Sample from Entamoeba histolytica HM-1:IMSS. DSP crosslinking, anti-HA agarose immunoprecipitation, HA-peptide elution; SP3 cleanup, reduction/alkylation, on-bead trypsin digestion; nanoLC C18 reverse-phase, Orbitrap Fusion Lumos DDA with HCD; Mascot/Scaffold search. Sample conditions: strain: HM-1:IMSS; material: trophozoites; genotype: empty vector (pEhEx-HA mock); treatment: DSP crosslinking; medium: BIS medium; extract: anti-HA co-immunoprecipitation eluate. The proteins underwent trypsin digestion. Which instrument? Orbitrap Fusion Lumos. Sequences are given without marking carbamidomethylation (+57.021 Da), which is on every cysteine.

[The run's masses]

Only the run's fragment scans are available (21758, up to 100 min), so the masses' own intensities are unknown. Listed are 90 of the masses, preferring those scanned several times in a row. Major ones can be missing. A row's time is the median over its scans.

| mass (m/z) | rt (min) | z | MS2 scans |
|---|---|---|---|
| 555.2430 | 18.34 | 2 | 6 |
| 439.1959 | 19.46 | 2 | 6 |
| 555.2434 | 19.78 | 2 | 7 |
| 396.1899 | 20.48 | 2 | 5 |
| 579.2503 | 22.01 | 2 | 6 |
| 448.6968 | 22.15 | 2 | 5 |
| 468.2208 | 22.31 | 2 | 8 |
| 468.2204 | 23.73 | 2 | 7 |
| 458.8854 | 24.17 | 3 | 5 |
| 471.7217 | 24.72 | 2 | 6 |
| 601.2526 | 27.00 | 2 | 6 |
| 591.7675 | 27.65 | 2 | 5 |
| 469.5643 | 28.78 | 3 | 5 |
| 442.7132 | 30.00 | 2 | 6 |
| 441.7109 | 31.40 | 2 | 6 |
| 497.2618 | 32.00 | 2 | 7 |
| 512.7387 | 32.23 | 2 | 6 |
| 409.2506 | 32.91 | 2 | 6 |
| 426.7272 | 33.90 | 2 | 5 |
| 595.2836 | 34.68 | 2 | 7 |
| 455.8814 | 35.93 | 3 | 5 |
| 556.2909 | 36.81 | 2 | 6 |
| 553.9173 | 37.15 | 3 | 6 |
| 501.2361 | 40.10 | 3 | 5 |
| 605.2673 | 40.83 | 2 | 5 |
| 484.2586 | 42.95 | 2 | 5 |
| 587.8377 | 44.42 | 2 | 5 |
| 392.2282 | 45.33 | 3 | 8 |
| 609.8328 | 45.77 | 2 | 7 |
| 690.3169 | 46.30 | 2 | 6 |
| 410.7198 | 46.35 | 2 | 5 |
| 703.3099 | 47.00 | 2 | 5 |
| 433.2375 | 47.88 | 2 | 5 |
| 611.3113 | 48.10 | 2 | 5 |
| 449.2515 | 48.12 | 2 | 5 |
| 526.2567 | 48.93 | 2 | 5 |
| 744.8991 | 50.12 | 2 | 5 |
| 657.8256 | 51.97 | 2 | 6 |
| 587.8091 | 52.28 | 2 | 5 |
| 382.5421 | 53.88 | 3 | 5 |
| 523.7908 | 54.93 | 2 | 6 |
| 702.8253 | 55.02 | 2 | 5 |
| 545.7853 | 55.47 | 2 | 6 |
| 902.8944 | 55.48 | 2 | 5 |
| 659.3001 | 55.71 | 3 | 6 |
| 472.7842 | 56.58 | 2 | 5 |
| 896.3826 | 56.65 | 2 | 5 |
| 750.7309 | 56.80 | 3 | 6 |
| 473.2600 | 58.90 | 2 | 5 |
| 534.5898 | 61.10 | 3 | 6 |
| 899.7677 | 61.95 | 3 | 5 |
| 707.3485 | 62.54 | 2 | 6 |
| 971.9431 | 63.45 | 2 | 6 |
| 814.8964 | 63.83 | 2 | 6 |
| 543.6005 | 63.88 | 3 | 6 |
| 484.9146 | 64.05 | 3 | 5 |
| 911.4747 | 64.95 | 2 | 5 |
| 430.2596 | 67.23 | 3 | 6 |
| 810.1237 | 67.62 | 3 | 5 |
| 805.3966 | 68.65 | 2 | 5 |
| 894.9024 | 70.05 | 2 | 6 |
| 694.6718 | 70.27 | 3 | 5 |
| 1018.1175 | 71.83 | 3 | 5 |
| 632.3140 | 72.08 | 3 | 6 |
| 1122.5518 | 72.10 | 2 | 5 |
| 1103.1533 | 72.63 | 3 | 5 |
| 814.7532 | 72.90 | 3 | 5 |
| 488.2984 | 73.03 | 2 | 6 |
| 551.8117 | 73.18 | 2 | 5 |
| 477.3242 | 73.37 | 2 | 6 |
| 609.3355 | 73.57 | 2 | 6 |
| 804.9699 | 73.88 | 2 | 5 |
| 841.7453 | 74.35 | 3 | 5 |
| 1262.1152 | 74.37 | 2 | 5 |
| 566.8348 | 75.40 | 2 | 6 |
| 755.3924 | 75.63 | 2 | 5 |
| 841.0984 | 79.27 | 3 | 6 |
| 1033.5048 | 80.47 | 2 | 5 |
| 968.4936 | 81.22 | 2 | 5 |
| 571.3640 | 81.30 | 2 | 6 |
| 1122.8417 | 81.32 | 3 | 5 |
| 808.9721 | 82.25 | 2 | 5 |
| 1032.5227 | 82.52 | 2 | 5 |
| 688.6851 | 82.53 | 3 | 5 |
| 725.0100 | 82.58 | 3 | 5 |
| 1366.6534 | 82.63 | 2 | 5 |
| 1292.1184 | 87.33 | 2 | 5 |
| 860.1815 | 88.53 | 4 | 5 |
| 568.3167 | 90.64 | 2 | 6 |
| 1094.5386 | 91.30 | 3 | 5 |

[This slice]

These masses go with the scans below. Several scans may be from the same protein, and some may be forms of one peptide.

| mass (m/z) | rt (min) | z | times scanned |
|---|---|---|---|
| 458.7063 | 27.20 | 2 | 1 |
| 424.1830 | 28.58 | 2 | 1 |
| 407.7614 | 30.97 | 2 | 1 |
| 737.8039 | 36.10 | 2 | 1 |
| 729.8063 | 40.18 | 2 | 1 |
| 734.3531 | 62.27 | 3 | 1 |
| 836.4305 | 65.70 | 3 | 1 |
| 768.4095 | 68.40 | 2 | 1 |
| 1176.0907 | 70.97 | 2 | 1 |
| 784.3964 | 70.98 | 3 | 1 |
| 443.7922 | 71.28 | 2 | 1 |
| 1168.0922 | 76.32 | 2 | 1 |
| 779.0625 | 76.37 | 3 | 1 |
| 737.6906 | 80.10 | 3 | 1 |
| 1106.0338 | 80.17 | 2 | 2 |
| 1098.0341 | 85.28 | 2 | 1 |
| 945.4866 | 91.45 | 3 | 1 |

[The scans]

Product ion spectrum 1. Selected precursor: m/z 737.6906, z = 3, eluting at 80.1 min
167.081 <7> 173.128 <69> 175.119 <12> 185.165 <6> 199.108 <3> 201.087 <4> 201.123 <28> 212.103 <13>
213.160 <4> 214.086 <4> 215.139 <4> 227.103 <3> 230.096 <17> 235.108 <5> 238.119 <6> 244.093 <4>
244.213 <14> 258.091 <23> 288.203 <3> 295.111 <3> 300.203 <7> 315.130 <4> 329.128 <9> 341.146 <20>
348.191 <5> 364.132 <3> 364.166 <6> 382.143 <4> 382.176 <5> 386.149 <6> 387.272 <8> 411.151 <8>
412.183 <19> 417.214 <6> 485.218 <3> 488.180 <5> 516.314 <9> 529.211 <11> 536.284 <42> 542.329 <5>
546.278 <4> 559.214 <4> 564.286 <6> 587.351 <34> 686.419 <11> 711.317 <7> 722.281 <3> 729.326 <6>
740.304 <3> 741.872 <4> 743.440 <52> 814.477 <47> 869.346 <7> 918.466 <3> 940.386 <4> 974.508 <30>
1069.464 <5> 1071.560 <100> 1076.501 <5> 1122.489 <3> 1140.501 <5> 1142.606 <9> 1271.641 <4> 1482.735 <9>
Best candidate: SIFSFM[+15.9949]PNEAPCAGVAEVLR
P(correct): 0.99
From: Uncharacterized protein (EHI_137110, C4M5Y9)
Peak annotations: 173.128 a2, 175.119 y1, 185.165 VL-28 internal, 201.087 EA internal, 201.123 b2, 212.103 PN internal, 213.160 VL internal, 230.096 PC-28 internal, 235.108 FS internal, 244.093 NE internal, 258.091 PC internal, 288.203 y2, 295.111 FM[+15.9949] internal, 315.130 NEA internal, 329.128 APC internal, 341.146 PNE internal, 348.191 b3, 364.132 SFM[+15.9949]-18 internal, 364.166 FSF-18 internal, 382.143 SFM[+15.9949] internal, 382.176 FSF internal, 386.149 PCAG internal, 387.272 y3, 412.183 PNEA internal, 417.214 b4-18, 485.218 PCAGV internal, 488.180 M[+15.9949]PNE internal, 516.314 y4, 529.211 FSFM[+15.9949] internal, 536.284 y10^2+, 564.286 b5-18, 587.351 y5, 686.419 y6, 711.317 b6-18, 729.326 b6, 741.872 y14^2+, 743.440 y7, 814.477 y8, 974.508 y9, 1069.464 b9, 1071.560 y10, 1076.501 b10-64, 1122.489 b10-18, 1140.501 b10, 1142.606 y11, 1271.641 y12, 1482.735 y14

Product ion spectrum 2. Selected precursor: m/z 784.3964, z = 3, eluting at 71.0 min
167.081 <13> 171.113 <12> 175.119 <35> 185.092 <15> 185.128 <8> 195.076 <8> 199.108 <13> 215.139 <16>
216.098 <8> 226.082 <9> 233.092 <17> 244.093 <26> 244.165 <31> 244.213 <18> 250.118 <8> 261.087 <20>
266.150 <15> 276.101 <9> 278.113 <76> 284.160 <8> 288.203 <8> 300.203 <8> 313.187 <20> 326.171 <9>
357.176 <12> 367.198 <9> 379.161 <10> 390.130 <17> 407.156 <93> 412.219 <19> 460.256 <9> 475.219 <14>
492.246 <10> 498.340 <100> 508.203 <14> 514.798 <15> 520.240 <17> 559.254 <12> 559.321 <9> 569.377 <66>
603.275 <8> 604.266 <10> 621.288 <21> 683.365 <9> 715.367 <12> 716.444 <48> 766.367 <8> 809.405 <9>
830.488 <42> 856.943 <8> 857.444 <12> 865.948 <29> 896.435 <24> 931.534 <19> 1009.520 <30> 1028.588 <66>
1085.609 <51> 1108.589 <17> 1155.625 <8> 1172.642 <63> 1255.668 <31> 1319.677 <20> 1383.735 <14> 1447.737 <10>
Best candidate: YNEITPSVQM[+15.9949]SGPTNFAPLIR
P(correct): 0.99
From: Uncharacterized protein (EHI_137110, C4M5Y9)
Peak annotations: 167.081 PS-18 internal, 171.113 TP-28 internal, 175.119 y1, 185.092 PS internal, 199.108 TP internal, 215.139 IT internal, 216.098 TN internal, 226.082 NE-18 internal, 244.093 NE internal, 250.118 a2, 261.087 b2-17, 266.150 PSV-18 internal, 276.101 QM[+15.9949] internal, 278.113 b2, 284.160 PSV internal, 288.203 y2, 357.176 NEI internal, 379.161 a3, 390.130 b3-17, 407.156 b3, 412.219 PSVQ internal, 492.246 a4, 498.340 y4, 514.798 y9^2+, 520.240 b4, 559.254 PSVQM[+15.9949] internal, 569.377 y5, 603.275 b5-18, 604.266 b5-17, 621.288 b5, 715.367 y13-18^2+, 716.444 y6, 830.488 y7, 856.943 y16-18^2+, 857.444 y16-18^2+ iso1, 865.948 y16^2+, 931.534 y8, 1028.588 y9, 1085.609 y10, 1155.625 y11-17, 1172.642 y11, 1319.677 y12, 1383.735 y13-64, 1447.737 y13

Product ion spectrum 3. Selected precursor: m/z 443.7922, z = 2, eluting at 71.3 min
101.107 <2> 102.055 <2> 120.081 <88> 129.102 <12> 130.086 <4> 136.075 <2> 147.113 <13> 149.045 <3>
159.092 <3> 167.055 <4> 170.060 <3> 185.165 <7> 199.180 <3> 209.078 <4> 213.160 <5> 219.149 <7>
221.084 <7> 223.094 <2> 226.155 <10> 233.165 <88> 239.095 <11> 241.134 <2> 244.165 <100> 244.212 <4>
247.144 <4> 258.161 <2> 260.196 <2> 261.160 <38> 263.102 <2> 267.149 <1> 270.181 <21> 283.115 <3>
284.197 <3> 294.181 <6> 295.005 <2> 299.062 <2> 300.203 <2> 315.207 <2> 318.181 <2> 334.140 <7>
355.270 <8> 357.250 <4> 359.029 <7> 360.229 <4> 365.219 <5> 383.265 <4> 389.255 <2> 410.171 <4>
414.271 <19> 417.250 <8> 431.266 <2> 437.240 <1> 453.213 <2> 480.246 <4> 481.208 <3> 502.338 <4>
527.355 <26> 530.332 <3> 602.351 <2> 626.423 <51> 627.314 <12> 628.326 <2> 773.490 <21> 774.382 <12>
Best candidate: LFVIGLPK
P(correct): 0.99
From: RNA recognition motif domain containing protein (EHI_105200, C4M125)
Peak annotations: 101.107 K immonium, 120.081 F immonium, 129.102 y1-18, 130.086 y1-17, 147.113 y1, 185.165 VI-28 internal, 213.160 VI internal, 219.149 FV-28 internal, 226.155 y2-18, 233.165 a2, 244.165 y2, 247.144 FV internal, 261.160 b2, 270.181 VIG internal, 284.197 IGL internal, 357.250 y3, 360.229 b3, 383.265 VIGL internal, 414.271 y4, 417.250 FVIG internal, 502.338 a5, 527.355 y5, 530.332 b5, 626.423 y6, 773.490 y7

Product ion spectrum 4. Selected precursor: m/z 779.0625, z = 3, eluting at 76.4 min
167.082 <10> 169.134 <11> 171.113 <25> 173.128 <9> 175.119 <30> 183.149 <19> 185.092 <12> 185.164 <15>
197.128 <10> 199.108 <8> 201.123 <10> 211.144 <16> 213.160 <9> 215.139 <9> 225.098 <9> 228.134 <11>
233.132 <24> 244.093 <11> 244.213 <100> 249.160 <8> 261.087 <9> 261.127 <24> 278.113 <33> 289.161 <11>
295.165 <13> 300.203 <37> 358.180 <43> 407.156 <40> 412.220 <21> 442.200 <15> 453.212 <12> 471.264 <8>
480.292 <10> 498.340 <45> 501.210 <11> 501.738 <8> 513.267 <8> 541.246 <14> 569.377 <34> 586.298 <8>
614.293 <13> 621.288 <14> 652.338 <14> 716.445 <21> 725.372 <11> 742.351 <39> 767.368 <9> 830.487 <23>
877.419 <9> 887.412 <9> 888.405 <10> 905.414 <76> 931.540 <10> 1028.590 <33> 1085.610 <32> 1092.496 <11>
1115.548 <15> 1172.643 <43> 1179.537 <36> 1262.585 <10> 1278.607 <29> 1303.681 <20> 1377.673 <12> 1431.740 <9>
Relative to scan 2, the neutral mass is about 16.00 Da lighter. Shared peaks include scan 2's y4, y5, y6, y7, y8, y9, y10 and y11. Moved by the same mass: scan 2's y12 to 1303.681, y13 to 1431.740.
Best candidate: YNEITPSVQMSGPTNFAPLIR
P(correct): 0.99
From: Uncharacterized protein (EHI_137110, C4M5Y9)
Peak annotations: 175.119 y1, 261.087 b2-17, 278.113 b2, 407.156 b3, 412.220 PSVQ internal, 498.340 y4, 569.377 y5, 621.288 b5, 652.338 y12^2+, 716.445 y6, 830.487 y7, 887.412 b8-17, 931.540 y8, 1028.590 y9, 1085.610 y10, 1172.643 y11, 1303.681 y12, 1431.740 y13

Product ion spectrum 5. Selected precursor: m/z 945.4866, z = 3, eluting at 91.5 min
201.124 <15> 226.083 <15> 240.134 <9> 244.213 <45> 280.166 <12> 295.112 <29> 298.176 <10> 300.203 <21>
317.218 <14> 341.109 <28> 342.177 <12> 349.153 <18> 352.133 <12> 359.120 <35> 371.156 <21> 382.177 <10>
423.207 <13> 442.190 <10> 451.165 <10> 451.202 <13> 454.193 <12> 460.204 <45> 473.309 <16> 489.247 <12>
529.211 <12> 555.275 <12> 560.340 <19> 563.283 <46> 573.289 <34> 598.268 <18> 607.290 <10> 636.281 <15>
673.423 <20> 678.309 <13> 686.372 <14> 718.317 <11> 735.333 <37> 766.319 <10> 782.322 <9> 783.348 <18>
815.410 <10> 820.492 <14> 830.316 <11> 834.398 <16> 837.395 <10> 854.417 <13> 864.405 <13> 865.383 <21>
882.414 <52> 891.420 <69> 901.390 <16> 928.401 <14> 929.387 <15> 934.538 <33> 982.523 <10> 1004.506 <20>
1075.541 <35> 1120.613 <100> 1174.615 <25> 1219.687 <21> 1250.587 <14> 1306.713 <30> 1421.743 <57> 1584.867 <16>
Best candidate: DTTAAIIEASNYPLSIVAIGVGDGPFDK
P(correct): 0.90
From: Uncharacterized protein (EHI_137110, C4M5Y9)
Peak annotations: 280.166 PLS-18 internal, 298.176 PLS internal, 371.156 b4-18, 442.190 b5-18, 460.204 b5, 555.275 b6-18, 563.283 y5, 573.289 b6, 678.309 y6, 686.372 b7, 735.333 y7, 815.410 b8, 834.398 y8, 891.420 y9, 1004.506 y10, 1075.541 y11, 1174.615 y12, 1250.587 b12, 1584.867 y16

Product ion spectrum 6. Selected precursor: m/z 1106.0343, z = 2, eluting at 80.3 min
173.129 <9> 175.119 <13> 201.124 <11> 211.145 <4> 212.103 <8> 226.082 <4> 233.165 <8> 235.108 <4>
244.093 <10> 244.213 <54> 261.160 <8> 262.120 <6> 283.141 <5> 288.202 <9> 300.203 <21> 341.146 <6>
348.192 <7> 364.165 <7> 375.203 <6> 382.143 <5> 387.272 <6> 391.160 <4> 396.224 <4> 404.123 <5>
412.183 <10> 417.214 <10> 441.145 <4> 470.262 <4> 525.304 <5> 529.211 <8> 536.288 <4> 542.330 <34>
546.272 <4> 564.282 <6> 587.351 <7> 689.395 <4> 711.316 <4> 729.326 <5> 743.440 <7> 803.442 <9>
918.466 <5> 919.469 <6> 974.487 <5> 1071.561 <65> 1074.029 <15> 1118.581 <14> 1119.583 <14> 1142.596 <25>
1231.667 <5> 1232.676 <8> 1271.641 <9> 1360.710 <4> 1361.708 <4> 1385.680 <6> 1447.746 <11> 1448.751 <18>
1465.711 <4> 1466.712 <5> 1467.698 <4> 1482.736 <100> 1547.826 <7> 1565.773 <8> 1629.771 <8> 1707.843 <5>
Same neutral mass as scan 1, at another charge and at about the same time. Shared peaks include scan 1's y3, y5, y7, y10, y10^2+, y11, y12 and y14.
Best candidate: SIFSFM[+15.9949]PNEAPCAGVAEVLR
P(correct): 0.99
From: Uncharacterized protein (EHI_137110, C4M5Y9)
Peak annotations: 173.129 a2, 175.119 y1, 201.124 b2, 212.103 PN internal, 226.082 NE-18 internal, 233.165 IF-28 internal, 235.108 FS internal, 244.093 NE internal, 261.160 IF internal, 288.202 y2, 341.146 PNE internal, 348.192 b3, 382.143 SFM[+15.9949] internal, 387.272 y3, 412.183 PNEA internal, 417.214 b4-18, 529.211 FSFM[+15.9949] internal, 536.288 y10^2+, 564.282 b5-18, 587.351 y5, 711.316 b6-18, 729.326 b6, 743.440 y7, 1071.561 y10, 1074.029 parent-64^2+, 1142.596 y11, 1271.641 y12, 1385.680 y13, 1465.711 y14-17, 1466.712 y14-17 iso1, 1482.736 y14, 1565.773 y15-64, 1629.771 y15

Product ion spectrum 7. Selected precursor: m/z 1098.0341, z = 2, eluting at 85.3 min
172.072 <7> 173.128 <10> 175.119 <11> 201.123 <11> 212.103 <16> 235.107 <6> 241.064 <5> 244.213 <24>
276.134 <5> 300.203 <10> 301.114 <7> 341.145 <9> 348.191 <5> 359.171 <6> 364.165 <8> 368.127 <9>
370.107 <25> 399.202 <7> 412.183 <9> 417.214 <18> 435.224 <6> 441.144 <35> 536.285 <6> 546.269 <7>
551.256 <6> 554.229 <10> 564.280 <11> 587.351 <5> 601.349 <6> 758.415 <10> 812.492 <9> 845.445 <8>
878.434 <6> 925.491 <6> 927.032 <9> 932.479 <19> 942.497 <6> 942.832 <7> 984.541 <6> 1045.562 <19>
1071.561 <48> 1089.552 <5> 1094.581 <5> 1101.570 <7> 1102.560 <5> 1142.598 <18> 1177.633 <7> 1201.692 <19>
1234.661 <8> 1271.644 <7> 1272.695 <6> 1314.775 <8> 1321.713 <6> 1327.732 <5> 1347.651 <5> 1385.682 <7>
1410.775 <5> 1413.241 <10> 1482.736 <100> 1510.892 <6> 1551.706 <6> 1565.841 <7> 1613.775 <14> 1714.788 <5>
Against scan 1, this peptide measures about 16.00 Da lighter. Recurring here: scan 1's b3, y1, y5, y10, y10^2+, y11, y12 and y14.
Best candidate: SIFSFMPNEAPCAGVAEVLR
P(correct): 0.99
From: Uncharacterized protein (EHI_137110, C4M5Y9)
Peak annotations: 173.128 a2, 175.119 y1, 201.123 b2, 341.145 PNE internal, 348.191 b3, 412.183 PNEA internal, 417.214 b4-18, 435.224 b4, 536.285 y10^2+, 564.280 b5-18, 587.351 y5, 1071.561 y10, 1142.598 y11, 1271.644 y12, 1385.682 y13, 1482.736 y14, 1613.775 y15

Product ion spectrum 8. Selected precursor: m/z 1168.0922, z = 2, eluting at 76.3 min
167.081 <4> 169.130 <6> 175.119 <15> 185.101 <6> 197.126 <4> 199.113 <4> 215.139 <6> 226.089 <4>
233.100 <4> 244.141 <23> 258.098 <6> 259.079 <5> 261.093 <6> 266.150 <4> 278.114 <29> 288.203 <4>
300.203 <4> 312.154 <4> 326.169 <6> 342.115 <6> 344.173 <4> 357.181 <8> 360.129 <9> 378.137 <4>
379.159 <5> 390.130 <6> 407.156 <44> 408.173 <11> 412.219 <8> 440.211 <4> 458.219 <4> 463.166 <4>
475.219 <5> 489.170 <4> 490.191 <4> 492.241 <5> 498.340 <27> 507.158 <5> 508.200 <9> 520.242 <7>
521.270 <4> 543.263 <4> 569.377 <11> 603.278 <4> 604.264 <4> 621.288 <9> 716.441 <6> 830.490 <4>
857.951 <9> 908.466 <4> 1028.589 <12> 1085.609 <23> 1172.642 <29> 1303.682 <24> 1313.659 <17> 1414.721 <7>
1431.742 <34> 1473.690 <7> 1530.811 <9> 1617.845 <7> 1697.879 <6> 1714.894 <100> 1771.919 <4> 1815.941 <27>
The same neutral mass as scan 4, in a different charge state and at about the same time. Recurring here: that scan's y5, y6, y7, y9, y10, y11, y12 and y13.
Best candidate: YNEITPSVQMSGPTNFAPLIR
P(correct): 0.99
From: Uncharacterized protein (EHI_137110, C4M5Y9)
Peak annotations: 175.119 y1, 215.139 IT internal, 278.114 b2, 288.203 y2, 379.159 a3, 390.130 b3-17, 407.156 b3, 412.219 PSVQ internal, 498.340 y4, 520.242 b4, 543.263 PSVQM internal, 569.377 y5, 603.278 b5-18, 604.264 b5-17, 621.288 b5, 716.441 y6, 830.490 y7, 857.951 y16^2+, 908.466 y17^2+, 1028.589 y9, 1085.609 y10, 1172.642 y11, 1303.682 y12, 1414.721 y13-17, 1431.742 y13, 1530.811 y14, 1617.845 y15, 1697.879 y16-17, 1714.894 y16, 1815.941 y17

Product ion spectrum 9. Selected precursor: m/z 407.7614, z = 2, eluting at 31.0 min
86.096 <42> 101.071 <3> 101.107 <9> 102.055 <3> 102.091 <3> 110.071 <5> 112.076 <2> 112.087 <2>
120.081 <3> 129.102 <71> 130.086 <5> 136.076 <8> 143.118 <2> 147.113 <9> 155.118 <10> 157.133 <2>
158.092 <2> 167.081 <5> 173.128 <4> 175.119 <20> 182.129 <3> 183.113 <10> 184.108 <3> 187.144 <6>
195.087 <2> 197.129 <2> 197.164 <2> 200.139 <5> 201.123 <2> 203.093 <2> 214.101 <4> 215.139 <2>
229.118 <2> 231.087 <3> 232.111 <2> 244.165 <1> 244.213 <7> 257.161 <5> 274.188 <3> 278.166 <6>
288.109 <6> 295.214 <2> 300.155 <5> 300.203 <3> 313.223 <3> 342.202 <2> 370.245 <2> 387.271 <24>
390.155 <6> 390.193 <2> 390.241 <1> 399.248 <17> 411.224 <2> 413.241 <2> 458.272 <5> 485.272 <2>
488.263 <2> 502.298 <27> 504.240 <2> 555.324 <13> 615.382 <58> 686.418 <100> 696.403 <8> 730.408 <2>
Best candidate: KAIDIVR
P(correct): 0.99
From: Uncharacterized protein (EHI_137110, C4M5Y9)
Peak annotations: 86.096 L/I immonium, 101.107 a1, 112.087 R-17 immonium, 158.092 y1-17, 175.119 y1, 182.129 b2-18, 183.113 b2-17, 200.139 b2, 201.123 ID-28 internal, 229.118 ID internal, 257.161 y2-17, 274.188 y2, 295.214 b3-18, 300.155 AID internal, 313.223 b3, 342.202 IDI internal, 370.245 y3-17, 387.271 y3, 399.248 parent-17^2+, 411.224 b4-17, 413.241 AIDI internal, 485.272 y4-17, 502.298 y4, 615.382 y5, 686.418 y6

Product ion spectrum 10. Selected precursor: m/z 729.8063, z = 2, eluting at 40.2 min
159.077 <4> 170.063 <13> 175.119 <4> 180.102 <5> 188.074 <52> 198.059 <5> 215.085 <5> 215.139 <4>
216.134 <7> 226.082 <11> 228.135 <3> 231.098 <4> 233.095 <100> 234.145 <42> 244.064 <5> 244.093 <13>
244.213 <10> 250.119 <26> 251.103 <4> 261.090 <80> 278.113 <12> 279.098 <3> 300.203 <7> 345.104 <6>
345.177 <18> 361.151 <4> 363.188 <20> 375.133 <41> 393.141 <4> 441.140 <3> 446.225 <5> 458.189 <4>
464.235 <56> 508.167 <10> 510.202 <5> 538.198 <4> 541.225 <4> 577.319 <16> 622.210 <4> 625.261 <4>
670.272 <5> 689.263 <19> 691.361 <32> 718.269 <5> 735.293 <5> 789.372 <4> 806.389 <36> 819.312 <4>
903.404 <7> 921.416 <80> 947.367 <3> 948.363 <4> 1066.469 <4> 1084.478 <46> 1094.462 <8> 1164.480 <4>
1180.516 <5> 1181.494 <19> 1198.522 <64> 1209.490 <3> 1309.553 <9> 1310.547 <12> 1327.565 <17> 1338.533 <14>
Best candidate: MENYDDNLTESK
P(correct): 0.99
From: Uncharacterized protein (EHI_137110, C4M5Y9)
Peak annotations: 215.139 LT internal, 216.134 y2-18, 226.082 EN-18 internal, 228.135 NL internal, 231.098 TE internal, 233.095 a2, 234.145 y2, 244.093 EN internal, 250.119 NY-28 internal, 251.103 YD-28 internal, 261.090 b2, 278.113 NY internal, 279.098 YD internal, 345.104 DDN internal, 345.177 y3-18, 363.188 y3, 375.133 b3, 393.141 NYD internal, 446.225 y4-18, 458.189 DDNL internal, 464.235 y4, 508.167 NYDD internal, 510.202 a4, 538.198 b4, 577.319 y5, 691.361 y6, 806.389 y7, 903.404 y8-18, 921.416 y8, 1066.469 y9-18, 1084.478 y9, 1180.516 y10-18, 1181.494 y10-17, 1198.522 y10, 1309.553 y11-18, 1310.547 y11-17, 1327.565 y11

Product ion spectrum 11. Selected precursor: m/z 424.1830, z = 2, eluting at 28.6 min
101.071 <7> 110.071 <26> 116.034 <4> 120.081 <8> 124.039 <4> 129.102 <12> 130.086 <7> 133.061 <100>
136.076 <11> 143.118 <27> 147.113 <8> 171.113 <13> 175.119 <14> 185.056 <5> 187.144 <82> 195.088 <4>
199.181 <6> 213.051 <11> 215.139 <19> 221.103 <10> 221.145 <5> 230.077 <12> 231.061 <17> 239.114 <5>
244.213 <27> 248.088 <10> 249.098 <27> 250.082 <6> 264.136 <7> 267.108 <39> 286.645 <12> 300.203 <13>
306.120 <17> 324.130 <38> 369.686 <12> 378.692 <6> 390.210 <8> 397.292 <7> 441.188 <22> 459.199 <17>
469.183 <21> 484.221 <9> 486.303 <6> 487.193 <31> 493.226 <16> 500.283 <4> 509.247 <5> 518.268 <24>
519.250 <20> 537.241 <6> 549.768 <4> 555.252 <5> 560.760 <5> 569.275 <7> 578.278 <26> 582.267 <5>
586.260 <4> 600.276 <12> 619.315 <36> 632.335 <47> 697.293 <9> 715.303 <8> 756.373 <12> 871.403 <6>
Best candidate: EHGYLDN
P(correct): 0.98
From: Uncharacterized protein (EHI_137110, C4M5Y9)
Peak annotations: 110.071 H immonium, 116.034 y1-17, 133.061 y1, 136.076 Y immonium, 230.077 y2-18, 231.061 y2-17, 239.114 a2, 248.088 y2, 249.098 b2-18, 267.108 b2, 306.120 b3-18, 324.130 b3, 459.199 a4, 469.183 b4-18, 487.193 b4, 582.267 b5-18, 600.276 b5, 697.293 b6-18, 715.303 b6
Looks chimeric with: LGINDHTGANTR [z=3] - 171.113 b2, 175.119 y1, 390.210 y3, 518.268 y5, 619.315 y6, 756.373 y7, 871.403 y8

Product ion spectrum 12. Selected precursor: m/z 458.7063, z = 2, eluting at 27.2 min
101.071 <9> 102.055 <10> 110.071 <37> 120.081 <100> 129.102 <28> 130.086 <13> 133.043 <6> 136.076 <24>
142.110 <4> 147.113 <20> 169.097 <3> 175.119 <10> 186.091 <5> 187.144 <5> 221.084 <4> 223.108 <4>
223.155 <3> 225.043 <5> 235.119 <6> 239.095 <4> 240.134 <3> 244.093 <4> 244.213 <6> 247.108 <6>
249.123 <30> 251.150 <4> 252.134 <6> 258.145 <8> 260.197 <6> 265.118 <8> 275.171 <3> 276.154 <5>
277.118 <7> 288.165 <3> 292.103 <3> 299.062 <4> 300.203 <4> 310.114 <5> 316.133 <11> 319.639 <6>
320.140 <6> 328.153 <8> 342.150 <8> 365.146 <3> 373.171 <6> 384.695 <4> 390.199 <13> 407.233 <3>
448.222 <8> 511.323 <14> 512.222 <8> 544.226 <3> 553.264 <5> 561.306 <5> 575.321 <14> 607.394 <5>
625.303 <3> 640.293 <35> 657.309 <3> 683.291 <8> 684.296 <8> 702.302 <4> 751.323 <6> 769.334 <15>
Best candidate: FESYNEK
P(correct): 0.99
From: RNA recognition motif domain containing protein (EHI_105200, C4M125)
Peak annotations: 102.055 E immonium, 120.081 F immonium, 129.102 y1-18, 130.086 y1-17, 136.076 Y immonium, 147.113 y1, 244.093 NE internal, 249.123 a2, 258.145 y2-18, 276.154 y2, 277.118 b2, 365.146 SYN internal, 373.171 y3-17, 390.199 y3, 553.264 y4, 640.293 y5, 751.323 y6-18, 769.334 y6

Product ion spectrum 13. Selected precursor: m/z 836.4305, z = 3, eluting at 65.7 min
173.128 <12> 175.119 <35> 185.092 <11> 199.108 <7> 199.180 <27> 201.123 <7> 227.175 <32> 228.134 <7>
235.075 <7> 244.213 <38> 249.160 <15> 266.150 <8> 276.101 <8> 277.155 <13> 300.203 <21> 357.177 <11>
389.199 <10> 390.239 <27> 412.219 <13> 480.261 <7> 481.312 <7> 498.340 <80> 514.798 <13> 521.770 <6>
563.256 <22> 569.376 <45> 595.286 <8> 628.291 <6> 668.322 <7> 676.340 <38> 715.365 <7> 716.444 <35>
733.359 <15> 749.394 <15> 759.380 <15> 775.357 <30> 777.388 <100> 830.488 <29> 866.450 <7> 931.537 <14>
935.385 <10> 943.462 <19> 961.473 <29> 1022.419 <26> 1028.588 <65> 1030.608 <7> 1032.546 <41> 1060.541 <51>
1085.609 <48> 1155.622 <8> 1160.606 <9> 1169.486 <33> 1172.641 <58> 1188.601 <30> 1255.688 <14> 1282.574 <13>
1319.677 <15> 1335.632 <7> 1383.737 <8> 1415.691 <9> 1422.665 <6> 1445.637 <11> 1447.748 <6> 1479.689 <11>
Compared with scan 2, the neutral mass is about 156.10 Da heavier. Recurring here: that scan's y7, y8, y9, y9^2+, y10, y11, y12 and y13. Moved by the same mass: scan 2's b3 to 563.256 (b4 here), b4 to 676.340 (b5 here), b5 to 777.388 (b6 here).
Best candidate: RYNEITPSVQM[+15.9949]SGPTNFAPLIR
P(correct): 0.99
From: Uncharacterized protein (EHI_137110, C4M5Y9)
Peak annotations: 175.119 y1, 185.092 PS internal, 199.108 TP internal, 199.180 LI-28 internal, 227.175 LI internal, 228.134 VQ internal, 235.075 M[+15.9949]S internal, 276.101 QM[+15.9949] internal, 357.177 NEI internal, 389.199 b6^2+, 412.219 PSVQ internal, 481.312 y4-17, 498.340 y4, 514.798 y9^2+, 521.770 b9-18^2+, 563.256 b4, 569.376 y5, 668.322 b11^2+, 676.340 b5, 715.365 y13-18^2+, 716.444 y6, 749.394 a6, 759.380 b6-18, 777.388 b6, 830.488 y7, 931.537 y8, 943.462 b8-18, 961.473 b8, 1028.588 y9, 1032.546 a9, 1060.541 b9, 1085.609 y10, 1155.622 y11-17, 1160.606 a10, 1172.641 y11, 1188.601 b10, 1319.677 y12, 1335.632 b11, 1383.737 y13-64, 1415.691 b13-64, 1422.665 b12, 1447.748 y13, 1479.689 b13

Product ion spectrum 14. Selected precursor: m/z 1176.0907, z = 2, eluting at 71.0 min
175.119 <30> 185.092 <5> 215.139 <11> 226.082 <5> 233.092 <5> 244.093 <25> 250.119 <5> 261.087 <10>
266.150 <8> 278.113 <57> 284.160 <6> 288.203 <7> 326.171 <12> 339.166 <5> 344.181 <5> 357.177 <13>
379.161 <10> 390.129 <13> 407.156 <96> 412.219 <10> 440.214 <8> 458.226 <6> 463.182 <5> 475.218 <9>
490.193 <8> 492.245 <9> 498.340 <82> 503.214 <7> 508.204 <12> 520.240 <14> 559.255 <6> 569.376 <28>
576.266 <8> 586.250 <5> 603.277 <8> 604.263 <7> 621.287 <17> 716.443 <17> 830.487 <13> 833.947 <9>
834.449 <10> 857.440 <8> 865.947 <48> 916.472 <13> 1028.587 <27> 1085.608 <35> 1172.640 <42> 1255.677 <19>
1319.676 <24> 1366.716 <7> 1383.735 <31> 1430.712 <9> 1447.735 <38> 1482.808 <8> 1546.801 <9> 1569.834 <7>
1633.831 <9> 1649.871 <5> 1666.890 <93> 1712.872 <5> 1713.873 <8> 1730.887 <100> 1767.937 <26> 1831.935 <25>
The same neutral mass as scan 2, at another charge and at about the same time. Recurring here: scan 2's y6, y7, y9, y10, y11, y12, y13 and y16^2+.
Best candidate: YNEITPSVQM[+15.9949]SGPTNFAPLIR
P(correct): 0.99
From: Uncharacterized protein (EHI_137110, C4M5Y9)
Peak annotations: 175.119 y1, 185.092 PS internal, 215.139 IT internal, 226.082 NE-18 internal, 244.093 NE internal, 250.119 a2, 261.087 b2-17, 266.150 PSV-18 internal, 278.113 b2, 284.160 PSV internal, 288.203 y2, 326.171 EIT-18 internal, 339.166 NEI-18 internal, 344.181 EIT internal, 357.177 NEI internal, 379.161 a3, 390.129 b3-17, 407.156 b3, 412.219 PSVQ internal, 458.226 NEIT internal, 492.245 a4, 498.340 y4, 503.214 b4-17, 520.240 b4, 559.255 PSVQM[+15.9949] internal, 569.376 y5, 603.277 b5-18, 604.263 b5-17, 621.287 b5, 716.443 y6, 830.487 y7, 833.947 y16-64^2+, 834.449 y16-64^2+ iso1, 857.440 y16-17^2+, 865.947 y16^2+, 916.472 y17^2+, 1028.587 y9, 1085.608 y10, 1172.640 y11, 1255.677 y12-64, 1319.676 y12, 1383.735 y13-64, 1430.712 y13-17, 1447.735 y13, 1482.808 y14-64, 1546.801 y14, 1569.834 y15-64, 1633.831 y15, 1666.890 y16-64, 1712.872 y16-18, 1713.873 y16-17, 1730.887 y16, 1767.937 y17-64, 1831.935 y17

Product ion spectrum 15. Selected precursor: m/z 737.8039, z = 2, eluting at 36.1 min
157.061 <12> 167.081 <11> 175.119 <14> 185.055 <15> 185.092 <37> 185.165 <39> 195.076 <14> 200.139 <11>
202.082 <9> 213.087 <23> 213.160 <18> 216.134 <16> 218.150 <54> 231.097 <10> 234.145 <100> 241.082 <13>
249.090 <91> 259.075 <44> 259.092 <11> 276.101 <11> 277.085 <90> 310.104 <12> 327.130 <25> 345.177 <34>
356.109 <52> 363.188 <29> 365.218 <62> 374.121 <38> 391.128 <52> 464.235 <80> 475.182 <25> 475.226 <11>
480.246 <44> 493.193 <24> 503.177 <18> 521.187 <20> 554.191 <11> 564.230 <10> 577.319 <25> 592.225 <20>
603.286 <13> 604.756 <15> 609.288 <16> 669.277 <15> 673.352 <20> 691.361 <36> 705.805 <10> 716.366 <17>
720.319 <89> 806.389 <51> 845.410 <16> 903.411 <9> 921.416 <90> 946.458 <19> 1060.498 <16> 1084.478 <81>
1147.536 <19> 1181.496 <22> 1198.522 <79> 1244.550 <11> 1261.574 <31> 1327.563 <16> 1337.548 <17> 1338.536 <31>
Against scan 10, the neutral mass is about 16.00 Da heavier. Shared peaks include that scan's y4, y5, y6, y7, y8, y9, y10 and y11. Moved by the same mass: that scan's b2 to 277.085, b3 to 391.128, b4 to 554.191.
Best candidate: M[+15.9949]ENYDDNLTESK
P(correct): 0.99
From: Uncharacterized protein (EHI_137110, C4M5Y9)
Peak annotations: 213.087 b2-64, 216.134 y2-18, 231.097 TE internal, 234.145 y2, 249.090 a2, 259.075 b2-18, 277.085 b2, 327.130 b3-64, 345.177 y3-18, 363.188 y3, 391.128 b3, 464.235 y4, 554.191 b4, 577.319 y5, 673.352 y6-18, 691.361 y6, 705.805 parent-64^2+, 806.389 y7, 903.411 y8-18, 921.416 y8, 1084.478 y9, 1181.496 y10-17, 1198.522 y10, 1327.563 y11

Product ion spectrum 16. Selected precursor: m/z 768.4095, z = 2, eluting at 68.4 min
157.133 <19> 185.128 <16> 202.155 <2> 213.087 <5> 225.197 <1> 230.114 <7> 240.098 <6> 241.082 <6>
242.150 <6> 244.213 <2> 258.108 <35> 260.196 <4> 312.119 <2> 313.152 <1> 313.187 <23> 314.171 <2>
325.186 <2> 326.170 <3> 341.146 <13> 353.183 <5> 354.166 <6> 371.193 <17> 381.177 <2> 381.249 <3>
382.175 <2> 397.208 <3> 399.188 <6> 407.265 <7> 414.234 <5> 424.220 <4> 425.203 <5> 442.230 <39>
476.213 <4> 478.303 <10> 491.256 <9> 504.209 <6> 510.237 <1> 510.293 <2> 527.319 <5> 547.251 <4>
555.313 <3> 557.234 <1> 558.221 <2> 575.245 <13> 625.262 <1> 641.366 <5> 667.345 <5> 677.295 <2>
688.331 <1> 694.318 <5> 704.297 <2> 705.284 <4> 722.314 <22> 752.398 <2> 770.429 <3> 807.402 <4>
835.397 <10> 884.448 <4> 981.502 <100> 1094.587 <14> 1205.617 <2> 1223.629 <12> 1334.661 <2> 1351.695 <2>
Best candidate: ALQEIPDQYAFIK
P(correct): 0.99
From: Uncharacterized protein (EHI_137110, C4M5Y9)
Peak annotations: 157.133 a2, 185.128 b2, 213.087 PD internal, 230.114 QE-28 internal, 240.098 QE-18 internal, 242.150 LQ internal, 258.108 QE internal, 260.196 y2, 313.187 b3, 326.170 IPD internal, 341.146 PDQ internal, 353.183 LQE-18 internal, 371.193 LQE internal, 382.175 YAF internal, 407.265 y3, 414.234 a4, 424.220 b4-18, 425.203 b4-17, 442.230 b4, 478.303 y4, 491.256 y8^2+, 504.209 PDQY internal, 510.237 QYAF internal, 527.319 a5, 555.313 b5, 575.245 PDQYA internal, 641.366 y5, 667.345 y11-18^2+, 722.314 PDQYAF internal, 752.398 y6-17, 884.448 y7, 981.502 y8, 1094.587 y9, 1205.617 y10-18, 1223.629 y10, 1334.661 y11-17, 1351.695 y11

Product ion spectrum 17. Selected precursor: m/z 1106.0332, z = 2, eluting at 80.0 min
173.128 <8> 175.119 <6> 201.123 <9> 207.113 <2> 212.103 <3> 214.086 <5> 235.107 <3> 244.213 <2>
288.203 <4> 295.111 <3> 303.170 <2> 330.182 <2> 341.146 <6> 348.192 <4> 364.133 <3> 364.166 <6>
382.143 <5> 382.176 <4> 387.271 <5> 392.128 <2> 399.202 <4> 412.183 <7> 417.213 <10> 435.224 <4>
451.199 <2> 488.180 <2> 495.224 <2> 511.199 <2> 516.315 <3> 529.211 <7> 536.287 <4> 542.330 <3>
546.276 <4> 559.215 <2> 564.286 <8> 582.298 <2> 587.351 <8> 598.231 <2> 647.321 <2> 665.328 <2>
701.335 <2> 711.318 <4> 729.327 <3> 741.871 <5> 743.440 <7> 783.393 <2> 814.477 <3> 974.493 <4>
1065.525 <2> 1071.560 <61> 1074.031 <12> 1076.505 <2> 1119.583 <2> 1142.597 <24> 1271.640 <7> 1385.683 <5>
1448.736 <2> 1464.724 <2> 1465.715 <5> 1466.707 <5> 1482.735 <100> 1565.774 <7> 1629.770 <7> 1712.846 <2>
The same neutral mass as scan 1, at another charge and at about the same time. Recurring here: that scan's y7, y8, y10, y10^2+, y11, y12, y14 and y14^2+.
Best candidate: SIFSFM[+15.9949]PNEAPCAGVAEVLR
P(correct): 0.99
From: Uncharacterized protein (EHI_137110, C4M5Y9)
Peak annotations: 173.128 a2, 175.119 y1, 201.123 b2, 207.113 FS-28 internal, 212.103 PN internal, 235.107 FS internal, 288.203 y2, 295.111 FM[+15.9949] internal, 330.182 b3-18, 341.146 PNE internal, 348.192 b3, 364.133 SFM[+15.9949]-18 internal, 364.166 FSF-18 internal, 382.143 SFM[+15.9949] internal, 382.176 FSF internal, 387.271 y3, 412.183 PNEA internal, 417.213 b4-18, 435.224 b4, 488.180 M[+15.9949]PNE internal, 516.315 y4, 529.211 FSFM[+15.9949] internal, 536.287 y10^2+, 564.286 b5-18, 587.351 y5, 665.328 b6-64, 701.335 a6, 711.318 b6-18, 729.327 b6, 741.871 y14^2+, 743.440 y7, 814.477 y8, 1071.560 y10, 1074.031 parent-64^2+, 1076.505 b10-64, 1142.597 y11, 1271.640 y12, 1385.683 y13, 1464.724 y14-18, 1465.715 y14-17, 1466.707 y14-17 iso1, 1482.735 y14, 1565.774 y15-64, 1629.770 y15, 1712.846 y16-64

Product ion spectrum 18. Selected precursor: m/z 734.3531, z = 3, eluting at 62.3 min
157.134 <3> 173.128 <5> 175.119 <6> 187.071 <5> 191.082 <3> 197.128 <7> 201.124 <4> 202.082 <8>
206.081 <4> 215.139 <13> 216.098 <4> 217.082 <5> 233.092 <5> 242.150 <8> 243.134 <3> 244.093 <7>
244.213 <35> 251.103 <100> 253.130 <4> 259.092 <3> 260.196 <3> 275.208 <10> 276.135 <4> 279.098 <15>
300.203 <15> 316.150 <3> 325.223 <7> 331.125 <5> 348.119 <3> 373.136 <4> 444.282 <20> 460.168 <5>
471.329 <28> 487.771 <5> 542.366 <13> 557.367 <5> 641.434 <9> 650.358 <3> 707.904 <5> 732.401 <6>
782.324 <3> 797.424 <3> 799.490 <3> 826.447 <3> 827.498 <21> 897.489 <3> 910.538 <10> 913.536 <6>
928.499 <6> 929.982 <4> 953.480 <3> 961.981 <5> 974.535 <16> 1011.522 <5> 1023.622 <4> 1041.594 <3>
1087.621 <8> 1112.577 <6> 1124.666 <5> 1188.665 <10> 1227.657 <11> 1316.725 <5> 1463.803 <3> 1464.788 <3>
Best candidate: DYSNEEFQTLM[+15.9949]GEVAPVKK
P(correct): 0.99
From: RNA recognition motif domain containing protein (EHI_105200, C4M125)
Peak annotations: 187.071 GE internal, 197.128 PV internal, 202.082 SN internal, 215.139 TL internal, 216.098 NE-28 internal, 244.093 NE internal, 251.103 a2, 259.092 EE internal, 275.208 y2, 276.135 FQ internal, 279.098 b2, 325.223 PVK internal, 331.125 SNE internal, 348.119 b3-18, 373.136 NEE internal, 460.168 SNEE internal, 471.329 y4, 487.771 y9^2+, 542.366 y5, 641.434 y6, 650.358 y12-17^2+, 732.401 y13^2+, 827.498 y8, 910.538 y9-64, 929.982 y17-64^2+, 961.981 y17^2+, 974.535 y9, 1023.622 y10-64, 1087.621 y10, 1124.666 y11-64, 1188.665 y11, 1316.725 y12, 1463.803 y13

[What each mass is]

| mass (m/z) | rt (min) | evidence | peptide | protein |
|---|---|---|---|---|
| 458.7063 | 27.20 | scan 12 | FESYNEK | RNA recognition motif domain containing protein (C4M125) |
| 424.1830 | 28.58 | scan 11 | EHGYLDN | Uncharacterized protein (C4M5Y9) |
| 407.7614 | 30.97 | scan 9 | KAIDIVR | Uncharacterized protein (C4M5Y9) |
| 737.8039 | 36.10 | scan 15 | M[+15.9949]ENYDDNLTESK | Uncharacterized protein (C4M5Y9) |
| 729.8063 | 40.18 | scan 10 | MENYDDNLTESK | Uncharacterized protein (C4M5Y9) |
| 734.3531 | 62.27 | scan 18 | DYSNEEFQTLM[+15.9949]GEVAPVKK | RNA recognition motif domain containing protein (C4M125) |
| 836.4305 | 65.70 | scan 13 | RYNEITPSVQM[+15.9949]SGPTNFAPLIR | Uncharacterized protein (C4M5Y9) |
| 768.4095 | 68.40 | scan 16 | ALQEIPDQYAFIK | Uncharacterized protein (C4M5Y9) |
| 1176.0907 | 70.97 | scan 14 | YNEITPSVQM[+15.9949]SGPTNFAPLIR | Uncharacterized protein (C4M5Y9) |
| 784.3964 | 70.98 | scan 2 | YNEITPSVQM[+15.9949]SGPTNFAPLIR | Uncharacterized protein (C4M5Y9) |
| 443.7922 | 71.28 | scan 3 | LFVIGLPK | RNA recognition motif domain containing protein (C4M125) |
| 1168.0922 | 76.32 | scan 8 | YNEITPSVQMSGPTNFAPLIR | Uncharacterized protein (C4M5Y9) |
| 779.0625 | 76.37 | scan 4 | YNEITPSVQMSGPTNFAPLIR | Uncharacterized protein (C4M5Y9) |
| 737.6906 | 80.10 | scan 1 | SIFSFM[+15.9949]PNEAPCAGVAEVLR | Uncharacterized protein (C4M5Y9) |
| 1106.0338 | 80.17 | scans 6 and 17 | SIFSFM[+15.9949]PNEAPCAGVAEVLR | Uncharacterized protein (C4M5Y9) |
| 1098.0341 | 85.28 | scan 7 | SIFSFMPNEAPCAGVAEVLR | Uncharacterized protein (C4M5Y9) |
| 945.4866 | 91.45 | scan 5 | DTTAAIIEASNYPLSIVAIGVGDGPFDK | Uncharacterized protein (C4M5Y9) |

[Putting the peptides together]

- Scans 1, 2, 4, 5, 6, 7, 8, 9, 10, 11, 13, 14, 15, 16 and 17: 8 peptides of Uncharacterized protein (EHI_137110, C4M5Y9). These scans cover residues 118-166, 187-226 and 254-273 of its 273 residues.
- Scans 3, 12 and 18: 3 peptides of RNA recognition motif domain containing protein (EHI_105200, C4M125). These scans cover residues 46-72 and 241-247 of its 264 residues.